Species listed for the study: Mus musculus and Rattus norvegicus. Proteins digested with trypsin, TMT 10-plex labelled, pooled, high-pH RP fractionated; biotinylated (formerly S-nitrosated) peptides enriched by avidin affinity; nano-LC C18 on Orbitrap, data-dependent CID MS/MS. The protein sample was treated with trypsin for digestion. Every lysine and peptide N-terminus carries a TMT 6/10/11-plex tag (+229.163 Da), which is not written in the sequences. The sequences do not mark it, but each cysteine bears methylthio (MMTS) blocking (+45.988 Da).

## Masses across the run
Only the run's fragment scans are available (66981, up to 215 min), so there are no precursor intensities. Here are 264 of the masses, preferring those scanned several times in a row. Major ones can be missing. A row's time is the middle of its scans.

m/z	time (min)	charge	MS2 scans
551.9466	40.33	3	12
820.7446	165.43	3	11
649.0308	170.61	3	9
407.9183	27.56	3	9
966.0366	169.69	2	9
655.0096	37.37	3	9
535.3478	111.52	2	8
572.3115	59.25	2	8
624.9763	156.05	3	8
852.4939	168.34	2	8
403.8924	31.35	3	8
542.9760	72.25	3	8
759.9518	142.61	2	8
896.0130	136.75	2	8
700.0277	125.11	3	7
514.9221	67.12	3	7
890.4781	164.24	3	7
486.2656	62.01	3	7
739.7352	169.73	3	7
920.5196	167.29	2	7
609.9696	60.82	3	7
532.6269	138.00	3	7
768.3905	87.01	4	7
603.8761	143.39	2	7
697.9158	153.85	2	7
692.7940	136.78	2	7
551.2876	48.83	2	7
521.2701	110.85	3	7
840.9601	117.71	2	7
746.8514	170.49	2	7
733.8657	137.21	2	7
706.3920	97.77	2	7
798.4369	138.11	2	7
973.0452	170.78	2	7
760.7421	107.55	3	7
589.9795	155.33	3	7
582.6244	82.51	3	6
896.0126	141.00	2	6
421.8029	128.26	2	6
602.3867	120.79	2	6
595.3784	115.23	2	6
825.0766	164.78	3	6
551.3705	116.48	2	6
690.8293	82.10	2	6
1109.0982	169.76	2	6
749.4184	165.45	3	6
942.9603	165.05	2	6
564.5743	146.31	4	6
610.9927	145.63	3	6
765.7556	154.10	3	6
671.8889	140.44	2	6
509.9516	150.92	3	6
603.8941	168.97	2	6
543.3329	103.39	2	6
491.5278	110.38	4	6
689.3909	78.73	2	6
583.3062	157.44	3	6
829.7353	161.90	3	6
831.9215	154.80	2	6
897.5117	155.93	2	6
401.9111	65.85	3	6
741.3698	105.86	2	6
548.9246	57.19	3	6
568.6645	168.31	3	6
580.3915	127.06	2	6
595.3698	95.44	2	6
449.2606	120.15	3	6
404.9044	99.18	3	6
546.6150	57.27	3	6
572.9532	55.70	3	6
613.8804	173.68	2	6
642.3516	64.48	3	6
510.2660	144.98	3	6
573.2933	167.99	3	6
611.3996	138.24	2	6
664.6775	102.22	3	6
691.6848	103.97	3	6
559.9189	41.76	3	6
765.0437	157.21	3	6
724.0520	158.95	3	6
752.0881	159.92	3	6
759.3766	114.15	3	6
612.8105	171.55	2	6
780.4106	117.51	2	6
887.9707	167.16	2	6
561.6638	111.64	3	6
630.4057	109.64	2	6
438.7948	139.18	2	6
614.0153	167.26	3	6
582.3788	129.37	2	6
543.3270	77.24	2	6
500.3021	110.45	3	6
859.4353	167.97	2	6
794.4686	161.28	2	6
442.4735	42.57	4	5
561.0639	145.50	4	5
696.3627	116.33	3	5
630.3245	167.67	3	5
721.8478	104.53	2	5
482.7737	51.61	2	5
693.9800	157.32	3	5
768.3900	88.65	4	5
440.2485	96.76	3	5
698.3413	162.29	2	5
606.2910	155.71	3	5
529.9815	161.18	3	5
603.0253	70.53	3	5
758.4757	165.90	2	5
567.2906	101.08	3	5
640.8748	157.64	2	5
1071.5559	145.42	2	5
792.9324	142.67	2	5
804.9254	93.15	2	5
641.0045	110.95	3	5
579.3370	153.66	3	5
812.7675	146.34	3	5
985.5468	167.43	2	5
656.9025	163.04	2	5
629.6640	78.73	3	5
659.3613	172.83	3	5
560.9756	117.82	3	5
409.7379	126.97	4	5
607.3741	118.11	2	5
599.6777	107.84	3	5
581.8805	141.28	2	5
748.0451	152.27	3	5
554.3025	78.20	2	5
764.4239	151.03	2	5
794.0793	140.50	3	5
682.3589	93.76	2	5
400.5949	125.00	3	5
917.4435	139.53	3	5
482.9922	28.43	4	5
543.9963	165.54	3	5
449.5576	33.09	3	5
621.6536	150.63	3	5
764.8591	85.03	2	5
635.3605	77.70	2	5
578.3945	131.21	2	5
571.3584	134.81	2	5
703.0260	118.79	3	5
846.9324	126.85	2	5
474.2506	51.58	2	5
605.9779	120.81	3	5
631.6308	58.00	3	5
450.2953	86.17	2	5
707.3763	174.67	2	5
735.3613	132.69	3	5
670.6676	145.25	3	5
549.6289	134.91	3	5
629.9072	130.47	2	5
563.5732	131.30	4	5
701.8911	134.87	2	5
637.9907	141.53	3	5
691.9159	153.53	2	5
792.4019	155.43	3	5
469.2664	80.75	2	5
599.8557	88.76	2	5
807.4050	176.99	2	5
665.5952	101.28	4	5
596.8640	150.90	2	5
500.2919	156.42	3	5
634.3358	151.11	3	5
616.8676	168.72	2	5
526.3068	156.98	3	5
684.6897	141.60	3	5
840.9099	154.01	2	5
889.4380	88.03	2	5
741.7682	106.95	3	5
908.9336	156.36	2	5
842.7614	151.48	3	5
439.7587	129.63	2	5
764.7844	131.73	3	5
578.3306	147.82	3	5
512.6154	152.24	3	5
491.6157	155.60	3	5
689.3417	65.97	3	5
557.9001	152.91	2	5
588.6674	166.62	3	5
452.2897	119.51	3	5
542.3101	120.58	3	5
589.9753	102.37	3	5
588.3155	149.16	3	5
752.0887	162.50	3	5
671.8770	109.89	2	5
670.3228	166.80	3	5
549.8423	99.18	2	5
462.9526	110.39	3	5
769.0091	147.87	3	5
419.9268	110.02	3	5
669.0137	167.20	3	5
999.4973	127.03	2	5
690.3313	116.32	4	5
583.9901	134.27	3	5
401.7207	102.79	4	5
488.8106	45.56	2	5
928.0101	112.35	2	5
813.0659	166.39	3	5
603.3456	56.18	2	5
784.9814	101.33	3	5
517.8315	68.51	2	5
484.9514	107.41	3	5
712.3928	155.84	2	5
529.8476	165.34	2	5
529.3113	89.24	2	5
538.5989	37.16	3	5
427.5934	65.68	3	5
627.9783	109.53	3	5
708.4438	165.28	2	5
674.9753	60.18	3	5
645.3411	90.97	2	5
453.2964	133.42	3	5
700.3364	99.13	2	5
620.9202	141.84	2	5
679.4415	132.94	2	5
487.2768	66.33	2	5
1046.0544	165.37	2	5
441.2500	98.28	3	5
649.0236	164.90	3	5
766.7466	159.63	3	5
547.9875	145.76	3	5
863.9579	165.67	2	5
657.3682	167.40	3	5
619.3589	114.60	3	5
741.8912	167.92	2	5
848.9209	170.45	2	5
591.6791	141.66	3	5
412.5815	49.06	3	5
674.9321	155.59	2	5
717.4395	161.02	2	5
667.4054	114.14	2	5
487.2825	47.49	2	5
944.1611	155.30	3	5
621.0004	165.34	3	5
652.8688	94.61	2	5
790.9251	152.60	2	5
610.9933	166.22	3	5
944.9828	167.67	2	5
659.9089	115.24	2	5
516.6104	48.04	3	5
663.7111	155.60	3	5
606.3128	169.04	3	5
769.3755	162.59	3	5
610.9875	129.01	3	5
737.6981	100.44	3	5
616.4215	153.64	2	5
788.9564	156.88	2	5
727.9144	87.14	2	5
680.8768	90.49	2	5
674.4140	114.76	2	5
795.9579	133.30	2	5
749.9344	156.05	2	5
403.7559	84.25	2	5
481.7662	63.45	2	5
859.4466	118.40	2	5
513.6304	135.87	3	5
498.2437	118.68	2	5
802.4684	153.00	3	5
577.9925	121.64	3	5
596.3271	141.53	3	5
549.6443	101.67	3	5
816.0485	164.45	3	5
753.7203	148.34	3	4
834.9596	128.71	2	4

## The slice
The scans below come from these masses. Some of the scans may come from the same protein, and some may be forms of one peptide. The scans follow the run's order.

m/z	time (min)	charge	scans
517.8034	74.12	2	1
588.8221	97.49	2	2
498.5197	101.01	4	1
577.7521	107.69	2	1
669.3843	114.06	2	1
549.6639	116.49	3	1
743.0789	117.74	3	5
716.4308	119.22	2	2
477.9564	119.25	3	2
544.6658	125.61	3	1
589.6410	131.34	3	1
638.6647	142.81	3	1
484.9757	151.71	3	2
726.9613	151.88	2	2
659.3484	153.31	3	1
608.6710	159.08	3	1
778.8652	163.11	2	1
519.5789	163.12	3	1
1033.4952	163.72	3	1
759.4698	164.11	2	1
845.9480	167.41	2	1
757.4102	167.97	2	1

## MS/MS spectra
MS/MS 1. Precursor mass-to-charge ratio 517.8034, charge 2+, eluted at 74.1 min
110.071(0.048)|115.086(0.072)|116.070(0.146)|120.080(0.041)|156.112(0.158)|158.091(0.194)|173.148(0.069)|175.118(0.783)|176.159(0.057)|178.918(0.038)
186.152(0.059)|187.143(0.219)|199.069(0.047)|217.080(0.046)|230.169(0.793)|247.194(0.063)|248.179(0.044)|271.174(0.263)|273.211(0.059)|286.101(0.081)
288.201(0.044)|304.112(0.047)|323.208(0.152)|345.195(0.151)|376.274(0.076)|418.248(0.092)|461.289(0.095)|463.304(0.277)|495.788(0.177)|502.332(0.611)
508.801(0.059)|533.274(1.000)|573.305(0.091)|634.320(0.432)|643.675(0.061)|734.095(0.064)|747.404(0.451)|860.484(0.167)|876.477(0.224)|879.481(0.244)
Ranked matches: {"TSDTIIR": "strong, 95%"}
From: Protein YIPF3 (Yipf3, Q6TUD4, Rattus norvegicus)
Peak annotations: 158.091 = y1-NH3 | 175.118 = y1 | 199.069 = DT-H2O internal | 217.080 = DT internal | 230.169 = intact tag | 271.174 = y2-NH3 | 286.101 = SDT-H2O internal | 288.201 = y2 | 304.112 = SDT internal | 418.248 = b2 | 502.332 = y4 | 508.801 = prec-H2O²⁺ | 533.274 = b3 | 634.320 = b4 | 747.404 = b5 | 860.484 = b6

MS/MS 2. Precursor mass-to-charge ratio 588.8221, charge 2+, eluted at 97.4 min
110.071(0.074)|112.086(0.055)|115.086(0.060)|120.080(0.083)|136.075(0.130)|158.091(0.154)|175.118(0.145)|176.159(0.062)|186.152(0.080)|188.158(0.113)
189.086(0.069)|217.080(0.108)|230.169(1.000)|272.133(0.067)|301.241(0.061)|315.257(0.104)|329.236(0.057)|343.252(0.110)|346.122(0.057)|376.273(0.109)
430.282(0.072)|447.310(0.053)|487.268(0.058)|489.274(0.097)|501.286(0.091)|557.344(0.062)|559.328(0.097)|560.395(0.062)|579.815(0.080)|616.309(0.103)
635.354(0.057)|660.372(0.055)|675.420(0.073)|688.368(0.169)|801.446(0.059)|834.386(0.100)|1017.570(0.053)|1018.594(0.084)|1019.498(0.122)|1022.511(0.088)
Ranked matches: {"LSEELSGGR": "very strong, 99%"}
From: Actin-related protein 3 (Actr3, Q4V7C7, Rattus norvegicus)
Peak annotations: 112.086 = imm(R-NH3) | 158.091 = y1-NH3 | 175.118 = y1 | 230.169 = intact tag | 272.133 = y3-NH3 | 315.257 = a1 | 343.252 = b1 | 346.122 = SEE internal | 430.282 = b2 | 489.274 = y5 | 559.328 = b3 | 579.815 = prec-H2O²⁺ | 660.372 = a4 | 688.368 = b4 | 801.446 = b5 | 834.386 = y8
Likely co-fragmented peptide: VGDDIAK, 2+, precursor 588.35. Ions: 376.273 = y1 | 447.310 = y2 | 501.286 = b3 | 560.395 = y3 | 616.309 = b4 | 675.420 = y4

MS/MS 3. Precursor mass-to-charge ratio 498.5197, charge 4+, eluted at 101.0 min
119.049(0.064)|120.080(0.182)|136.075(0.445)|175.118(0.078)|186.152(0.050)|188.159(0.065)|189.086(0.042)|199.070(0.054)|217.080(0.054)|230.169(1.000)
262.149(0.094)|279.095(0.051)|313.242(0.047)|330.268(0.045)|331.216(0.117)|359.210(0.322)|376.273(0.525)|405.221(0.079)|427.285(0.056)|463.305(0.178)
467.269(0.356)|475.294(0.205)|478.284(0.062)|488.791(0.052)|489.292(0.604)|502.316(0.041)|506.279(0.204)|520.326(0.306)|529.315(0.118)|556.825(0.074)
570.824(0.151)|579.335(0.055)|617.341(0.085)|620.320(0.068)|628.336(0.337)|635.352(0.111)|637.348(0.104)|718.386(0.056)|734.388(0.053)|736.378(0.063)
Ranked matches: {"EFNKYDTDGSK": "very strong, 99%"}
From: Actin-related protein 3 (Actr3, Q4V7C7, Rattus norvegicus)
Peak annotations: 120.080 = imm(F) | 136.075 = imm(Y) | 189.086 = DT-CO internal | 199.070 = DT-H2O internal | 217.080 = DT internal | 230.169 = intact tag | 279.095 = YD internal | 331.216 = a1 | 359.210 = b1 | 376.273 = y1 | 463.305 = y2 | 478.284 = a2 | 489.292 = b4²⁺ | 502.316 = y3-H2O | 506.279 = b2 | 520.326 = y3 | 570.824 = b5²⁺ | 617.341 = y4-H2O | 620.320 = b3 | 628.336 = b6²⁺ | 635.352 = y4 | 718.386 = y5-H2O | 734.388 = y9-H2O²⁺ | 736.378 = b8²⁺

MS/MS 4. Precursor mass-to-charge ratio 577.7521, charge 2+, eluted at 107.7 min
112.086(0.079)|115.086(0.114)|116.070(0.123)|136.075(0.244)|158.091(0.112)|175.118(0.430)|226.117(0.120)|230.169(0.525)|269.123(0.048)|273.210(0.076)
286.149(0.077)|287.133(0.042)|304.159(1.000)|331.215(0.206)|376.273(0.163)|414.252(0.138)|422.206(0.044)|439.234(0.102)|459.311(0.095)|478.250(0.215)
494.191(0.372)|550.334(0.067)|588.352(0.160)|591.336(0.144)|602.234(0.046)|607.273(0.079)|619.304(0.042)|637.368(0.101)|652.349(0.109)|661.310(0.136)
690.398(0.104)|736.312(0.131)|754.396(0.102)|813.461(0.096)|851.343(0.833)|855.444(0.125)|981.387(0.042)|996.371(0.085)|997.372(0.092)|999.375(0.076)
Ranked matches: {"CDLEDER": "very strong, 99%"}
From: Ras-related protein Rap-1b (Rap1b, Q62636, Rattus norvegicus) (or a close relative)
Peak annotations: 112.086 = imm(R-NH3) | 158.091 = y1-NH3 | 175.118 = y1 | 230.169 = intact tag | 286.149 = y2-H2O | 287.133 = y2-NH3 | 304.159 = y2 | 494.191 = b2 | 607.273 = b3 | 661.310 = y5 | 736.312 = b4 | 851.343 = b5
Likely co-fragmented peptide: TM(ox)LYTPQEM(ox)K, 3+, precursor 577.97. Ions: 376.273 = y1 | 478.250 = b2 | 591.336 = b3 | 652.349 = y3 | 754.396 = b4 | 855.444 = b5

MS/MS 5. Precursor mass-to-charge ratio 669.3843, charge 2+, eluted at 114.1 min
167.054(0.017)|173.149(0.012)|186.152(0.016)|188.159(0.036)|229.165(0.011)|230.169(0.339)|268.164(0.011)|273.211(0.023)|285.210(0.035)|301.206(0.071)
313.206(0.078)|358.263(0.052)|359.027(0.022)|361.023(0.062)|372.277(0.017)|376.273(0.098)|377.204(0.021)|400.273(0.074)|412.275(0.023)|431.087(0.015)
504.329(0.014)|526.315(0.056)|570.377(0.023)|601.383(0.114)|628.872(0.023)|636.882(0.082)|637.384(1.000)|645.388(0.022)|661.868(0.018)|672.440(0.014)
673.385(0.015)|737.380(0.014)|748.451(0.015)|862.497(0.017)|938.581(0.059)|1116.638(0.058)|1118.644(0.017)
Ranked matches: {"M(ox)VNFPQK": "strong, 90%"}
From: Protein YIPF3 (Yipf3, Q6TUD4, Rattus norvegicus)
Peak annotations: 230.169 = intact tag | 358.263 = y1-H2O | 376.273 = y1 | 377.204 = b1 | 412.275 = b2-CH4SO | 504.329 = y2 | 526.315 = b3-CH4SO | 601.383 = y3 | 637.384 = prec-CH4SO²⁺ | 673.385 = b4-CH4SO | 737.380 = b4 | 748.451 = y4 | 862.497 = y5

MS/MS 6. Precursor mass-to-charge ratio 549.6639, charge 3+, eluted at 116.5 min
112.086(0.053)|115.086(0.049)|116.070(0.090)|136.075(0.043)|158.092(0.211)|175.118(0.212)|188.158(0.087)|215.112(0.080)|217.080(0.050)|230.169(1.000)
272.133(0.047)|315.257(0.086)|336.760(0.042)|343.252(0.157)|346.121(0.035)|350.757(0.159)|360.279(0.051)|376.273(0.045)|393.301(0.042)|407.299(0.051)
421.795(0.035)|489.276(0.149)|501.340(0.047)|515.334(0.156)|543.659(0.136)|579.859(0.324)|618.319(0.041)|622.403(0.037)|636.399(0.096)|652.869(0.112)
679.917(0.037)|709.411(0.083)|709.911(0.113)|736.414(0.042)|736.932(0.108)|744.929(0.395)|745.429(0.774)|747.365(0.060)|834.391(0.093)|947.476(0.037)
Compared with scan 2, the neutral mass is about 470.34 Da heavier. The peaks in common include that scan's b1, y1, y5 and y8.
Ranked matches: {"LKLSEELSGGR": "very strong, 99%"}
From: Actin-related protein 3 (Actr3, Q4V7C7, Rattus norvegicus)
Peak annotations: 112.086 = imm(R-NH3) | 158.092 = y1-NH3 | 175.118 = y1 | 215.112 = y2-NH3 | 217.080 = SE internal | 230.169 = intact tag | 272.133 = y3-NH3 | 315.257 = a1 | 343.252 = b1 | 346.121 = SEE internal | 350.757 = b2²⁺ | 407.299 = b3²⁺ | 489.276 = y5 | 515.334 = b5²⁺ | 543.659 = prec-H2O³⁺ | 579.859 = b6²⁺ | 618.319 = y6 | 636.399 = b7²⁺ | 652.869 = y10²⁺ | 679.917 = b8²⁺ | 736.932 = b10²⁺ | 747.365 = y7 | 834.391 = y8 | 947.476 = y9

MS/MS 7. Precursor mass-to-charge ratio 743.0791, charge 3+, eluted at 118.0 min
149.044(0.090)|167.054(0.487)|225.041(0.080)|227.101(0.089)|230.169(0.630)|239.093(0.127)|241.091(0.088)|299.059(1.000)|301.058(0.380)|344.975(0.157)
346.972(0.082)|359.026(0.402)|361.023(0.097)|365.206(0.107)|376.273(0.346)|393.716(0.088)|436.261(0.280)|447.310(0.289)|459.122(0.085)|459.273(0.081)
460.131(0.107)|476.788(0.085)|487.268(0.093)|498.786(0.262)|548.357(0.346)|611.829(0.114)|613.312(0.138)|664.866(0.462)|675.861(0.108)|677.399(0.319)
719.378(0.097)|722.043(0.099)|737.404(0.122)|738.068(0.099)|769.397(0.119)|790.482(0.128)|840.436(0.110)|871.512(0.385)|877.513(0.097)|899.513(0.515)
Ranked matches: {"DREVGIPPEQSLETAK": "very strong, 99%"}
From: Actin-related protein 3 (Actr3, Q4V7C7, Rattus norvegicus)
Peak annotations: 227.101 = PE internal | 230.169 = intact tag | 365.206 = b4²⁺ | 376.273 = y1 | 393.716 = b5²⁺ | 447.310 = y2 | 498.786 = b7²⁺ | 548.357 = y3 | 611.829 = b9²⁺ | 613.312 = b3-NH3 | 664.866 = y10²⁺ | 675.861 = b10²⁺ | 677.399 = y4 | 719.378 = b11²⁺ | 737.404 = prec-NH3³⁺ | 769.397 = b5-NH3 | 790.482 = y5 | 840.436 = b13²⁺ | 871.512 = a6 | 877.513 = y6 | 899.513 = b6

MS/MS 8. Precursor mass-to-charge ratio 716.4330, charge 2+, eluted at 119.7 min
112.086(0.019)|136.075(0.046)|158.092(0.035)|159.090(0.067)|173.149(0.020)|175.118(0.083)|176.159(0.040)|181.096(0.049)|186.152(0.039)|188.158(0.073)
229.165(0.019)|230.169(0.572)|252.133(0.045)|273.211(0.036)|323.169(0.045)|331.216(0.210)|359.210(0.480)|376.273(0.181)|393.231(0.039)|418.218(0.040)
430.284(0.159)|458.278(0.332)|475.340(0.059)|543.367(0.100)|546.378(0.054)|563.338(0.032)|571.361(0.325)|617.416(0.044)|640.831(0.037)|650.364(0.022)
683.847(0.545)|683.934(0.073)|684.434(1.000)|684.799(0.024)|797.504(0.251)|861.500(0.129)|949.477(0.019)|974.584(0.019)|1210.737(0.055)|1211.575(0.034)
Ranked matches: {"EVIPM(ox)AAVK": "very strong, 99%"}
From: Bcl-2-like protein 1 (Bcl2l1, P53563, Rattus norvegicus)
Peak annotations: 230.169 = intact tag | 331.216 = a1 | 359.210 = b1 | 376.273 = y1 | 430.284 = a2 | 458.278 = b2 | 475.340 = y2 | 543.367 = a3 | 546.378 = y3 | 571.361 = b3 | 617.416 = y4 | 684.434 = prec-CH4SO²⁺ | 797.504 = y6-CH4SO | 861.500 = y6 | 974.584 = y7

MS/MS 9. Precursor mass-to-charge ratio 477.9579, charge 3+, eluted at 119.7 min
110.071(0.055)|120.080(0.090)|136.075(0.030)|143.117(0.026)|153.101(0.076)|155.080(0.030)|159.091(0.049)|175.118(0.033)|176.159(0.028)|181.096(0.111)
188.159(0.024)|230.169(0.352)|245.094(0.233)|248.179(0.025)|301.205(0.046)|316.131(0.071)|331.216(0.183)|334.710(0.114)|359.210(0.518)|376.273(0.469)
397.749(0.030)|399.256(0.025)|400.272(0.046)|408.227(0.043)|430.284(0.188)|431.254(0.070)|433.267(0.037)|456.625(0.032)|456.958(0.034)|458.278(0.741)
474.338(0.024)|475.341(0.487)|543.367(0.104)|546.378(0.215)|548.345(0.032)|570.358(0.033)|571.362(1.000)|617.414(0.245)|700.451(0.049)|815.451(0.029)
Same neutral mass as scan 8, in a different charge state and at about the same time. Shared peaks include that scan's b1, b2, b3, y1, y2, y3 and y4.
Ranked matches: {"EVIPM(ox)AAVK": "very strong, 99%"}
From: Bcl-2-like protein 1 (Bcl2l1, P53563, Rattus norvegicus)
Peak annotations: 230.169 = intact tag | 245.094 = PM(ox) internal | 316.131 = PM(ox)A internal | 331.216 = a1 | 359.210 = b1 | 376.273 = y1 | 399.256 = y6-CH4SO²⁺ | 430.284 = a2 | 431.254 = y6²⁺ | 456.625 = prec-CH4SO³⁺ | 456.958 = prec-CH4SO³⁺ isotope | 458.278 = b2 | 475.341 = y2 | 543.367 = a3 | 546.378 = y3 | 571.362 = b3 | 617.414 = y4 | 700.451 = y5-CH4SO | 815.451 = b5

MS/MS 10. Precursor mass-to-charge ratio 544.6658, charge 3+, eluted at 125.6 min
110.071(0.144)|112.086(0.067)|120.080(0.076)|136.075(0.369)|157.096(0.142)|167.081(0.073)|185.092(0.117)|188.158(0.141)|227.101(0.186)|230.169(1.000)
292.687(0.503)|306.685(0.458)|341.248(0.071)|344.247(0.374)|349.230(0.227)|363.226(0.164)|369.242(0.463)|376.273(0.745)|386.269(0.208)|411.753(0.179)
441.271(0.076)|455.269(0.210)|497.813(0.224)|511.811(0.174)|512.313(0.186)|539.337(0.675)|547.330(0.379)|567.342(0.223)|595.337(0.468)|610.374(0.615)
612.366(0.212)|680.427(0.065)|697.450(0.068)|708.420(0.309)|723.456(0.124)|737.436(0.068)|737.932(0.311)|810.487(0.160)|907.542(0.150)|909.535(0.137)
Ranked matches: {"RPELPSLAYK": "very strong, 99%"}
From: Palmitoyl-protein thioesterase ABHD10, mitochondrial (Abhd10, Q5I0K5, Rattus norvegicus)
Peak annotations: 112.086 = imm(R-NH3) | 136.075 = imm(Y) | 157.096 = PS-CO internal | 167.081 = PS-H2O internal | 185.092 = PS internal | 227.101 = PE internal | 230.169 = intact tag | 306.685 = b3²⁺ | 363.226 = b4²⁺ | 376.273 = y1 | 386.269 = b1 | 411.753 = b5²⁺ | 455.269 = b6²⁺ | 511.811 = b7²⁺ | 512.313 = b7²⁺ isotope | 539.337 = y2 | 547.330 = b8²⁺ | 595.337 = b3-NH3 | 610.374 = y3 | 612.366 = b3 | 708.420 = b4-NH3 | 723.456 = y4 | 810.487 = y5 | 907.542 = y6 | 909.535 = b6

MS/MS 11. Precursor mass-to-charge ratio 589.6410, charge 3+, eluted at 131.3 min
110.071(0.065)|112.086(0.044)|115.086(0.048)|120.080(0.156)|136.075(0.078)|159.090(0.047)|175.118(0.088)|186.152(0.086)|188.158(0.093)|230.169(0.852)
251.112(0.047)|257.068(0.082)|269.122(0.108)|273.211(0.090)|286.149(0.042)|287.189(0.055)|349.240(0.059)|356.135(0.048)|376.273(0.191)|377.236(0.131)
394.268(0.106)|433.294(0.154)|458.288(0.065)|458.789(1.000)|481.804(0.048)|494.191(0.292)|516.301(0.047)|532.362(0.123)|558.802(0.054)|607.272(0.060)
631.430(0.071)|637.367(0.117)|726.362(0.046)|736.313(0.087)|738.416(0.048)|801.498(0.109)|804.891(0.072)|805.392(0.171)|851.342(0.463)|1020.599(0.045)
Compared with scan 4, this peptide measures about 612.41 Da heavier. Recurring here: that scan's b2, b3, b4 and b5.
Ranked matches: {"CDLEDERVVGK": "very strong, 99%"}
From: Ras-related protein Rap-1b (Rap1b, Q62636, Rattus norvegicus) (or a close relative)
Peak annotations: 112.086 = imm(R-NH3) | 230.169 = intact tag | 286.149 = ER internal | 376.273 = y1 | 394.268 = y5²⁺ | 433.294 = y2 | 458.789 = y6²⁺ | 494.191 = b2 | 516.301 = y7²⁺ | 532.362 = y3 | 607.272 = b3 | 631.430 = y4 | 637.367 = y9²⁺ | 736.313 = b4 | 851.342 = b5

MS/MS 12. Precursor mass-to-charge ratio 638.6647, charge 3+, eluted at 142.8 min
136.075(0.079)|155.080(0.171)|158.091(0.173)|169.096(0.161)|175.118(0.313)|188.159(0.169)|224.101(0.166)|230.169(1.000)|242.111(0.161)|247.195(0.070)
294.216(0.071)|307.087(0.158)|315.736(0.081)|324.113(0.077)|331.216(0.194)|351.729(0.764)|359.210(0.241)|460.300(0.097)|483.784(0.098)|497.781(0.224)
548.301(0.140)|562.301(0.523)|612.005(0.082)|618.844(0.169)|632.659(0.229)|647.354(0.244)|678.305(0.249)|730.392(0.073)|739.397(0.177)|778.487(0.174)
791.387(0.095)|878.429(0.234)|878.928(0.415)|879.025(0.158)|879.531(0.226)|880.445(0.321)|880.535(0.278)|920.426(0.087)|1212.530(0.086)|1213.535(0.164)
Ranked matches: {"KDYEEIGPSICR": "very strong, 99%"}
From: Actin-related protein 3 (Actr3, Q4V7C7, Rattus norvegicus)
Peak annotations: 136.075 = imm(Y) | 155.080 = GP internal | 158.091 = y1-NH3 | 175.118 = y1 | 224.101 = GPS-H2O internal | 230.169 = intact tag | 242.111 = GPS internal | 294.216 = b1²⁺ | 307.087 = y2-NH3 | 324.113 = y2 | 351.729 = b2²⁺ | 497.781 = b4²⁺ | 562.301 = b5²⁺ | 618.844 = b6²⁺ | 632.659 = prec-H2O³⁺ | 647.354 = b7²⁺ | 678.305 = y6 | 730.392 = b9-H2O²⁺ | 739.397 = b9²⁺ | 791.387 = y7 | 920.426 = y8 | 1212.530 = y10

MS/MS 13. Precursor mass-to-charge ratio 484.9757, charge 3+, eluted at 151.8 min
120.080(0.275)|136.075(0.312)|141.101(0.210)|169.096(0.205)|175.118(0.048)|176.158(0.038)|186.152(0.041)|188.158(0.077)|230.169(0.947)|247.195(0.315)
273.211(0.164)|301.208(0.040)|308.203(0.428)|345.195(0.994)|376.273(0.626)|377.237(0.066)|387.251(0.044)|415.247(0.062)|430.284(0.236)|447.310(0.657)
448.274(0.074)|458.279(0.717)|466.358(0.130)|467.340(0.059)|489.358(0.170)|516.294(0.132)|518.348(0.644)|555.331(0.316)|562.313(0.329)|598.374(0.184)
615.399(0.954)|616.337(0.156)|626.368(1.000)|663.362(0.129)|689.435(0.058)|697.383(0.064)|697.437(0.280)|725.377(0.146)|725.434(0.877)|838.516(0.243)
Ranked matches: {"DIPAVLPAAK": "very strong, 99%"}
From: Protein YIPF3 (Yipf3, Q6TUD4, Rattus norvegicus)
Peak annotations: 141.101 = PA-CO internal | 169.096 = PA internal | 230.169 = intact tag | 308.203 = y4²⁺ | 345.195 = b1 | 376.273 = y1 | 430.284 = a2 | 447.310 = y2 | 458.279 = b2 | 518.348 = y3 | 555.331 = b3 | 598.374 = y4-NH3 | 615.399 = y4 | 626.368 = b4 | 697.437 = a5 | 725.434 = b5 | 838.516 = b6

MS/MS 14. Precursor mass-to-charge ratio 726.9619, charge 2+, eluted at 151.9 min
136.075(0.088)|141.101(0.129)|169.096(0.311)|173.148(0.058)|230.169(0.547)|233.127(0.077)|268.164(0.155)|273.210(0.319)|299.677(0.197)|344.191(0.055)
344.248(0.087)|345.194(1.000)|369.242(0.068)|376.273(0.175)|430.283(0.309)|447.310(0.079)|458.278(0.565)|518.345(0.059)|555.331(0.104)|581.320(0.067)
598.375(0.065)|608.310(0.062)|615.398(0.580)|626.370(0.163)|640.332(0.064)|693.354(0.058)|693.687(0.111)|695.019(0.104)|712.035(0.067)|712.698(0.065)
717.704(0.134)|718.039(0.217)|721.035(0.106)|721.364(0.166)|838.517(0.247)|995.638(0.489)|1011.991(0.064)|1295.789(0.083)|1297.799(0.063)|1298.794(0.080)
Same neutral mass as scan 13, at another charge and at about the same time. The peaks in common include scan 13's b2, b3, b4, b6, y1, y2, y3 and y4.
Ranked matches: {"DIPAVLPAAK": "very strong, 99%"}
From: Protein YIPF3 (Yipf3, Q6TUD4, Rattus norvegicus)
Peak annotations: 141.101 = PA-CO internal | 169.096 = PA internal | 230.169 = intact tag | 268.164 = PAV internal | 345.194 = b1 | 376.273 = y1 | 430.283 = a2 | 447.310 = y2 | 458.278 = b2 | 518.345 = y3 | 555.331 = b3 | 598.375 = y4-NH3 | 615.398 = y4 | 626.370 = b4 | 838.517 = b6 | 995.638 = y8

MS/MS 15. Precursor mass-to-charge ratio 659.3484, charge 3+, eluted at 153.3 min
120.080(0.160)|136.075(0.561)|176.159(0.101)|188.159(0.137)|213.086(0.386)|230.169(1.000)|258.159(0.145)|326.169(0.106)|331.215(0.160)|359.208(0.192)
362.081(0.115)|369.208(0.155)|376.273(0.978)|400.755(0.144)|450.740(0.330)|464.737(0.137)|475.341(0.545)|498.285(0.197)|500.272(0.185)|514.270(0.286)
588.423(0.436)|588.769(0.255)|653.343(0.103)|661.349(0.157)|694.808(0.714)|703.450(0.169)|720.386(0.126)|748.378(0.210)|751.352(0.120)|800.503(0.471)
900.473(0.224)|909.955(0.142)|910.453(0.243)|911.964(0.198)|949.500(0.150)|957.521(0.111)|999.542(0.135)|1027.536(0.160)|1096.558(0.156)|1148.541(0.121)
Ranked matches: {"ERYSYVCPDLVK": "very strong, 99%"}
From: Actin-related protein 3 (Actr3, Q4V7C7, Rattus norvegicus)
Peak annotations: 136.075 = imm(Y) | 213.086 = PD internal | 230.169 = intact tag | 258.159 = b2²⁺ | 326.169 = PDL internal | 331.215 = a1 | 359.208 = b1 | 362.081 = CPD internal | 376.273 = y1 | 400.755 = y5²⁺ | 464.737 = b5²⁺ | 475.341 = y2 | 498.285 = b2-NH3 | 514.270 = b6²⁺ | 588.423 = y3 | 588.769 = b7²⁺ | 653.343 = prec-H2O³⁺ | 661.349 = b3-NH3 | 694.808 = b9²⁺ | 703.450 = y4 | 748.378 = b4-NH3 | 751.352 = b10²⁺ | 800.503 = y5 | 910.453 = b5-H2O | 949.500 = y6 | 999.542 = a6 | 1027.536 = b6

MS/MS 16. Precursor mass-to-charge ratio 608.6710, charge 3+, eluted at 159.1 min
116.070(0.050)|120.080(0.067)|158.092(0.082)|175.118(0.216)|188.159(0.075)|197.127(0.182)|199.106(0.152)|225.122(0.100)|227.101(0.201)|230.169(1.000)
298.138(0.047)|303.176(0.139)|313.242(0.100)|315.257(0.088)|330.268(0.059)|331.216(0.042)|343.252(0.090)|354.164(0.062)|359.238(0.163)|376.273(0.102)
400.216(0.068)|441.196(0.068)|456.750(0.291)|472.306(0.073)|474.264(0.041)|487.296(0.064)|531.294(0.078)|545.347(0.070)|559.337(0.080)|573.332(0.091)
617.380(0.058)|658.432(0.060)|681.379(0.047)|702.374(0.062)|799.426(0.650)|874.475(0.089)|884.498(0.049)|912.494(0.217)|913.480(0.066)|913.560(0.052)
Ranked matches: no reliable match

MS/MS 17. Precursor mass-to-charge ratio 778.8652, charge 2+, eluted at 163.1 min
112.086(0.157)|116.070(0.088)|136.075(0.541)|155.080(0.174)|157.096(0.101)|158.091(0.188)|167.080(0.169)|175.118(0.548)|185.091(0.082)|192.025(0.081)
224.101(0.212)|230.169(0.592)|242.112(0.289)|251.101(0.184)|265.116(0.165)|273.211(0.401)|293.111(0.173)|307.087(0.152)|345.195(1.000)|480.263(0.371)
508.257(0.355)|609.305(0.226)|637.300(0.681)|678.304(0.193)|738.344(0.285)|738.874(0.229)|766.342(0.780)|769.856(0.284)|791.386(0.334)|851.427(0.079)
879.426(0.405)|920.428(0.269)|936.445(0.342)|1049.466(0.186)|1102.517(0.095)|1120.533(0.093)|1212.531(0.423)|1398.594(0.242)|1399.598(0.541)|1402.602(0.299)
Relative to scan 12, the neutral mass is about 357.26 Da lighter. Recurring here: that scan's y1, y6, y7, y8 and y10.
Ranked matches: {"DYEEIGPSICR": "very strong, 99%"}
From: Actin-related protein 3 (Actr3, Q4V7C7, Rattus norvegicus)
Peak annotations: 112.086 = imm(R-NH3) | 136.075 = imm(Y) | 155.080 = GP internal | 157.096 = PS-CO internal | 158.091 = y1-NH3 | 167.080 = PS-H2O internal | 175.118 = y1 | 185.091 = PS internal | 224.101 = GPS-H2O internal | 230.169 = intact tag | 242.112 = GPS internal | 265.116 = YE-CO internal | 293.111 = YE internal | 307.087 = y2-NH3 | 345.195 = b1 | 480.263 = a2 | 508.257 = b2 | 609.305 = a3 | 637.300 = b3 | 678.304 = y6 | 738.344 = a4 | 766.342 = b4 | 769.856 = prec-H2O²⁺ | 791.386 = y7 | 851.427 = a5 | 879.426 = b5 | 920.428 = y8 | 936.445 = b6 | 1049.466 = y9 | 1102.517 = b8-H2O | 1120.533 = b8 | 1212.531 = y10

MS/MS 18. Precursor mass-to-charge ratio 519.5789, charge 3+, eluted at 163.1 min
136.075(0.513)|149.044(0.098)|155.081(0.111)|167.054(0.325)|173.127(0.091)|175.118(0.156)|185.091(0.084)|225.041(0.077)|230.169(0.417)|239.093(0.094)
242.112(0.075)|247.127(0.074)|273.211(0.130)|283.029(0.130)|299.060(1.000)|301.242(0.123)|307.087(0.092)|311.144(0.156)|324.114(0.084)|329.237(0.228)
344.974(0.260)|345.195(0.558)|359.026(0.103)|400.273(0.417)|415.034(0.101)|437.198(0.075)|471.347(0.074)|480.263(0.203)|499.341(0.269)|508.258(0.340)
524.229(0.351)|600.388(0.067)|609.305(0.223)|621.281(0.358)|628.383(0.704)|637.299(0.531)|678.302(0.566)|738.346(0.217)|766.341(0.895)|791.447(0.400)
Same neutral mass as scan 17, in a different charge state and at about the same time. The peaks in common include scan 17's b1, b2, b3, b4, y1 and y6.
Ranked matches: {"DYEEIGPSICR": "very strong, 99%"}
From: Actin-related protein 3 (Actr3, Q4V7C7, Rattus norvegicus)
Peak annotations: 136.075 = imm(Y) | 155.081 = GP internal | 175.118 = y1 | 185.091 = PS internal | 230.169 = intact tag | 242.112 = GPS internal | 307.087 = y2-NH3 | 311.144 = y5²⁺ | 324.114 = y2 | 345.195 = b1 | 437.198 = y3 | 480.263 = a2 | 508.258 = b2 | 524.229 = y4 | 609.305 = a3 | 621.281 = y5 | 637.299 = b3 | 678.302 = y6 | 738.346 = a4 | 766.341 = b4

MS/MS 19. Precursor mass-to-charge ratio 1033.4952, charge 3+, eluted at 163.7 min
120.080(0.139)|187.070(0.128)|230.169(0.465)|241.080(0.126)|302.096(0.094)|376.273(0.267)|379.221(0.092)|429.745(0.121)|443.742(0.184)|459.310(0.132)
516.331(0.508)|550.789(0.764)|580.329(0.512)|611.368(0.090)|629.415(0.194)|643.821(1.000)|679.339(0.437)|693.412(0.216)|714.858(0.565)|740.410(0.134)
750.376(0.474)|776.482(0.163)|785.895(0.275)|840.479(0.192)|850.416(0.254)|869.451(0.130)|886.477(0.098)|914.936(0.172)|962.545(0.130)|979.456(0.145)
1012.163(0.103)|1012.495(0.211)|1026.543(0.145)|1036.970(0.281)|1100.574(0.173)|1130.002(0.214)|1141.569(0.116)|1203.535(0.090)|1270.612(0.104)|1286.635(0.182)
Ranked matches: {"LREEEVDADAAAAEEEDGEFLGM(ox)K": "very strong, 99%"}
From: Protein YIPF3 (Yipf3, Q6TUD4, Rattus norvegicus)
Peak annotations: 120.080 = imm(F) | 187.070 = DA internal | 230.169 = intact tag | 302.096 = DAD internal | 376.273 = y1 | 379.221 = b4²⁺ | 443.742 = b5²⁺ | 459.310 = y2-CH4SO | 516.331 = y3-CH4SO | 550.789 = b7²⁺ | 580.329 = y3 | 611.368 = b3-NH3 | 629.415 = y4-CH4SO | 643.821 = b9²⁺ | 679.339 = b10²⁺ | 693.412 = y4 | 714.858 = b11²⁺ | 740.410 = b4-NH3 | 750.376 = b12²⁺ | 776.482 = y5-CH4SO | 785.895 = b13²⁺ | 840.479 = y5 | 850.416 = b14²⁺ | 869.451 = b5-NH3 | 886.477 = b5 | 914.936 = b15²⁺ | 962.545 = y7-CH4SO | 979.456 = b16²⁺ | 1012.163 = prec-CH4SO³⁺ | 1012.495 = prec-CH4SO³⁺ isotope | 1026.543 = y7 | 1036.970 = b17²⁺ | 1100.574 = b7 | 1130.002 = b19²⁺ | 1141.569 = y8 | 1203.535 = b20²⁺ | 1270.612 = y9 | 1286.635 = b9

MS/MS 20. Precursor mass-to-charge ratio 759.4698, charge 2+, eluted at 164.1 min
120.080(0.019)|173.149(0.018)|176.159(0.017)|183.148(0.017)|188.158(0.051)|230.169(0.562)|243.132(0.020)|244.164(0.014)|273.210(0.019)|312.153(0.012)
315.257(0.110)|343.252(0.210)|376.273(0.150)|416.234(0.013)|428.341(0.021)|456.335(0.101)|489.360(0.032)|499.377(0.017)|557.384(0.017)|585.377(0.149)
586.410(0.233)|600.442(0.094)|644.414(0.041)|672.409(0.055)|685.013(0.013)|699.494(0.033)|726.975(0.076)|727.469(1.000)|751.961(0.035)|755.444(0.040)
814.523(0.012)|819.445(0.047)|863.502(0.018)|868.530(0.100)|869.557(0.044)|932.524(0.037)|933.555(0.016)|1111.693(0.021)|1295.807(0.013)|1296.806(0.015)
Ranked matches: {"LLESM(ox)IPIK": "very strong, 99%"}
From: Protein YIPF3 (Yipf3, Q6TUD4, Rattus norvegicus)
Peak annotations: 230.169 = intact tag | 315.257 = a1 | 343.252 = b1 | 376.273 = y1 | 428.341 = a2 | 456.335 = b2 | 489.360 = y2 | 557.384 = a3 | 585.377 = b3 | 586.410 = y3 | 644.414 = a4 | 672.409 = b4 | 699.494 = y4 | 727.469 = prec-CH4SO²⁺ | 755.444 = b5-CH4SO | 819.445 = b5 | 868.530 = b6-CH4SO | 869.557 = y6-CH4SO | 932.524 = b6 | 933.555 = y6 | 1111.693 = y8-CH4SO

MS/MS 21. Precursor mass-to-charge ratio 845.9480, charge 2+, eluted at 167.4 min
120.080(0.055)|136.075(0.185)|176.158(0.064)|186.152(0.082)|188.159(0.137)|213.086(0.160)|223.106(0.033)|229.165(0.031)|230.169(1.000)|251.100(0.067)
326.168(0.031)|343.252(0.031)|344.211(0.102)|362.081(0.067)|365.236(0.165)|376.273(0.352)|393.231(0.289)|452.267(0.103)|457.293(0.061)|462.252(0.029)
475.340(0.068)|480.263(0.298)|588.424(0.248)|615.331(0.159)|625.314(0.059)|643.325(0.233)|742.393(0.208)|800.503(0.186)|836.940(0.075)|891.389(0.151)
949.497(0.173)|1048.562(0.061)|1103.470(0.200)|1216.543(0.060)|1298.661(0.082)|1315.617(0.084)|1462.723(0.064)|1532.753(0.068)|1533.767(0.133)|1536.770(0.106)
Against scan 15, this peptide measures about 285.14 Da lighter. The peaks in common include scan 15's y1, y2, y3, y5 and y6. Moved by the same mass: scan 15's b6 to 742.393 (b4 here).
Ranked matches: {"YSYVCPDLVK": "very strong, 99%"}
From: Actin-related protein 3 (Actr3, Q4V7C7, Rattus norvegicus)
Peak annotations: 136.075 = imm(Y) | 213.086 = PD internal | 223.106 = SY-CO internal | 230.169 = intact tag | 251.100 = SY internal | 326.168 = PDL internal | 362.081 = CPD internal | 365.236 = a1 | 376.273 = y1 | 393.231 = b1 | 452.267 = a2 | 462.252 = b2-H2O | 475.340 = y2 | 480.263 = b2 | 588.424 = y3 | 615.331 = a3 | 625.314 = b3-H2O | 643.325 = b3 | 742.393 = b4 | 800.503 = y5 | 836.940 = prec-H2O²⁺ | 891.389 = b5 | 949.497 = y6 | 1048.562 = y7 | 1103.470 = b7 | 1216.543 = b8 | 1298.661 = y9 | 1315.617 = b9

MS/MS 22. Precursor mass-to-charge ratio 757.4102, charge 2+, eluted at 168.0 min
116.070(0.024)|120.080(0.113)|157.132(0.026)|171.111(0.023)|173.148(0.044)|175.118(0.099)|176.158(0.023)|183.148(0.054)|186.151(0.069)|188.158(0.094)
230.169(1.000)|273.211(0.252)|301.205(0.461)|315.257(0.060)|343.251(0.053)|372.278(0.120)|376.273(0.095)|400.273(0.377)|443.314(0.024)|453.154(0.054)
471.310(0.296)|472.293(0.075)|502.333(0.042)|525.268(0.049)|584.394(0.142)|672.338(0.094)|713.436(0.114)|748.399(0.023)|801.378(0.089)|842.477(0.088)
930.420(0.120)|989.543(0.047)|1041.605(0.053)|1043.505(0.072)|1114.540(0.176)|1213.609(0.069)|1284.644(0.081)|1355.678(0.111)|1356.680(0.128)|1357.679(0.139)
Ranked matches: {"AVAIEEFCK": "very strong, 99%"}
From: Palmitoyl-protein thioesterase ABHD10, mitochondrial (Abhd10, Q5I0K5, Rattus norvegicus)
Peak annotations: 120.080 = imm(F) | 171.111 = VA internal | 230.169 = intact tag | 273.211 = a1 | 301.205 = b1 | 372.278 = a2 | 376.273 = y1 | 400.273 = b2 | 443.314 = a3 | 471.310 = b3 | 525.268 = y2 | 584.394 = b4 | 672.338 = y3 | 713.436 = b5 | 748.399 = prec-H2O²⁺ | 801.378 = y4 | 842.477 = b6 | 930.420 = y5 | 989.543 = b7 | 1043.505 = y6 | 1114.540 = y7 | 1213.609 = y8

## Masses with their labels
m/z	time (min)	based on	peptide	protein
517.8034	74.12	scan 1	TSDTIIR	Yipf3
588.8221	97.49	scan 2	LSEELSGGR	Actr3
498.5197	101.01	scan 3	EFNKYDTDGSK	Actr3
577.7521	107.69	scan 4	CDLEDER	Rap1b (or a close relative)
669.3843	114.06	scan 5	M(ox)VNFPQK	Yipf3
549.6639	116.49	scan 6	LKLSEELSGGR	Actr3
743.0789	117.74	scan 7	DREVGIPPEQSLETAK	Actr3
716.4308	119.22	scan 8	EVIPM(ox)AAVK	Bcl2l1
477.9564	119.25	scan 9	EVIPM(ox)AAVK	Bcl2l1
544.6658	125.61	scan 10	RPELPSLAYK	Abhd10
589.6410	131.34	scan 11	CDLEDERVVGK	Rap1b (or a close relative)
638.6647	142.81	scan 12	KDYEEIGPSICR	Actr3
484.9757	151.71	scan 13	DIPAVLPAAK	Yipf3
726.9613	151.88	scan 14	DIPAVLPAAK	Yipf3
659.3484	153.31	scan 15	ERYSYVCPDLVK	Actr3
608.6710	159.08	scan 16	unknown	-
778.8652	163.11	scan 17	DYEEIGPSICR	Actr3
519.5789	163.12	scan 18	DYEEIGPSICR	Actr3
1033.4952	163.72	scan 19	LREEEVDADAAAAEEEDGEFLGM(ox)K	Yipf3
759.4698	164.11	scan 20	LLESM(ox)IPIK	Yipf3
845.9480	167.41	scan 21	YSYVCPDLVK	Actr3
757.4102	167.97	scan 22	AVAIEEFCK	Abhd10

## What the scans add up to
- Scans 1, 5, 13, 14, 19 and 20: 5 peptides of Protein YIPF3 (Yipf3, Q6TUD4, Rattus norvegicus). These scans cover residues 57-80, 130-145, 170-176 and 318-327 of its 347 residues.
- Scans 2, 3, 6, 7, 12, 15, 17, 18 and 21: 8 peptides of Actin-related protein 3 (Actr3, Q4V7C7, Rattus norvegicus). These scans cover residues 210-225, 229-251, 347-357 and 398-409 of its 418 residues.
- Scans 4 and 11: 2 peptides of Ras-related protein Rap-1b (Rap1b, Q62636, Rattus norvegicus). These scans cover residues 118-128 of its 184 residues. Each could also come from a close relative.
- Scans 10 and 22: 2 peptides of Palmitoyl-protein thioesterase ABHD10, mitochondrial (Abhd10, Q5I0K5, Rattus norvegicus). These scans cover residues 51-60 and 84-92 of its 297 residues.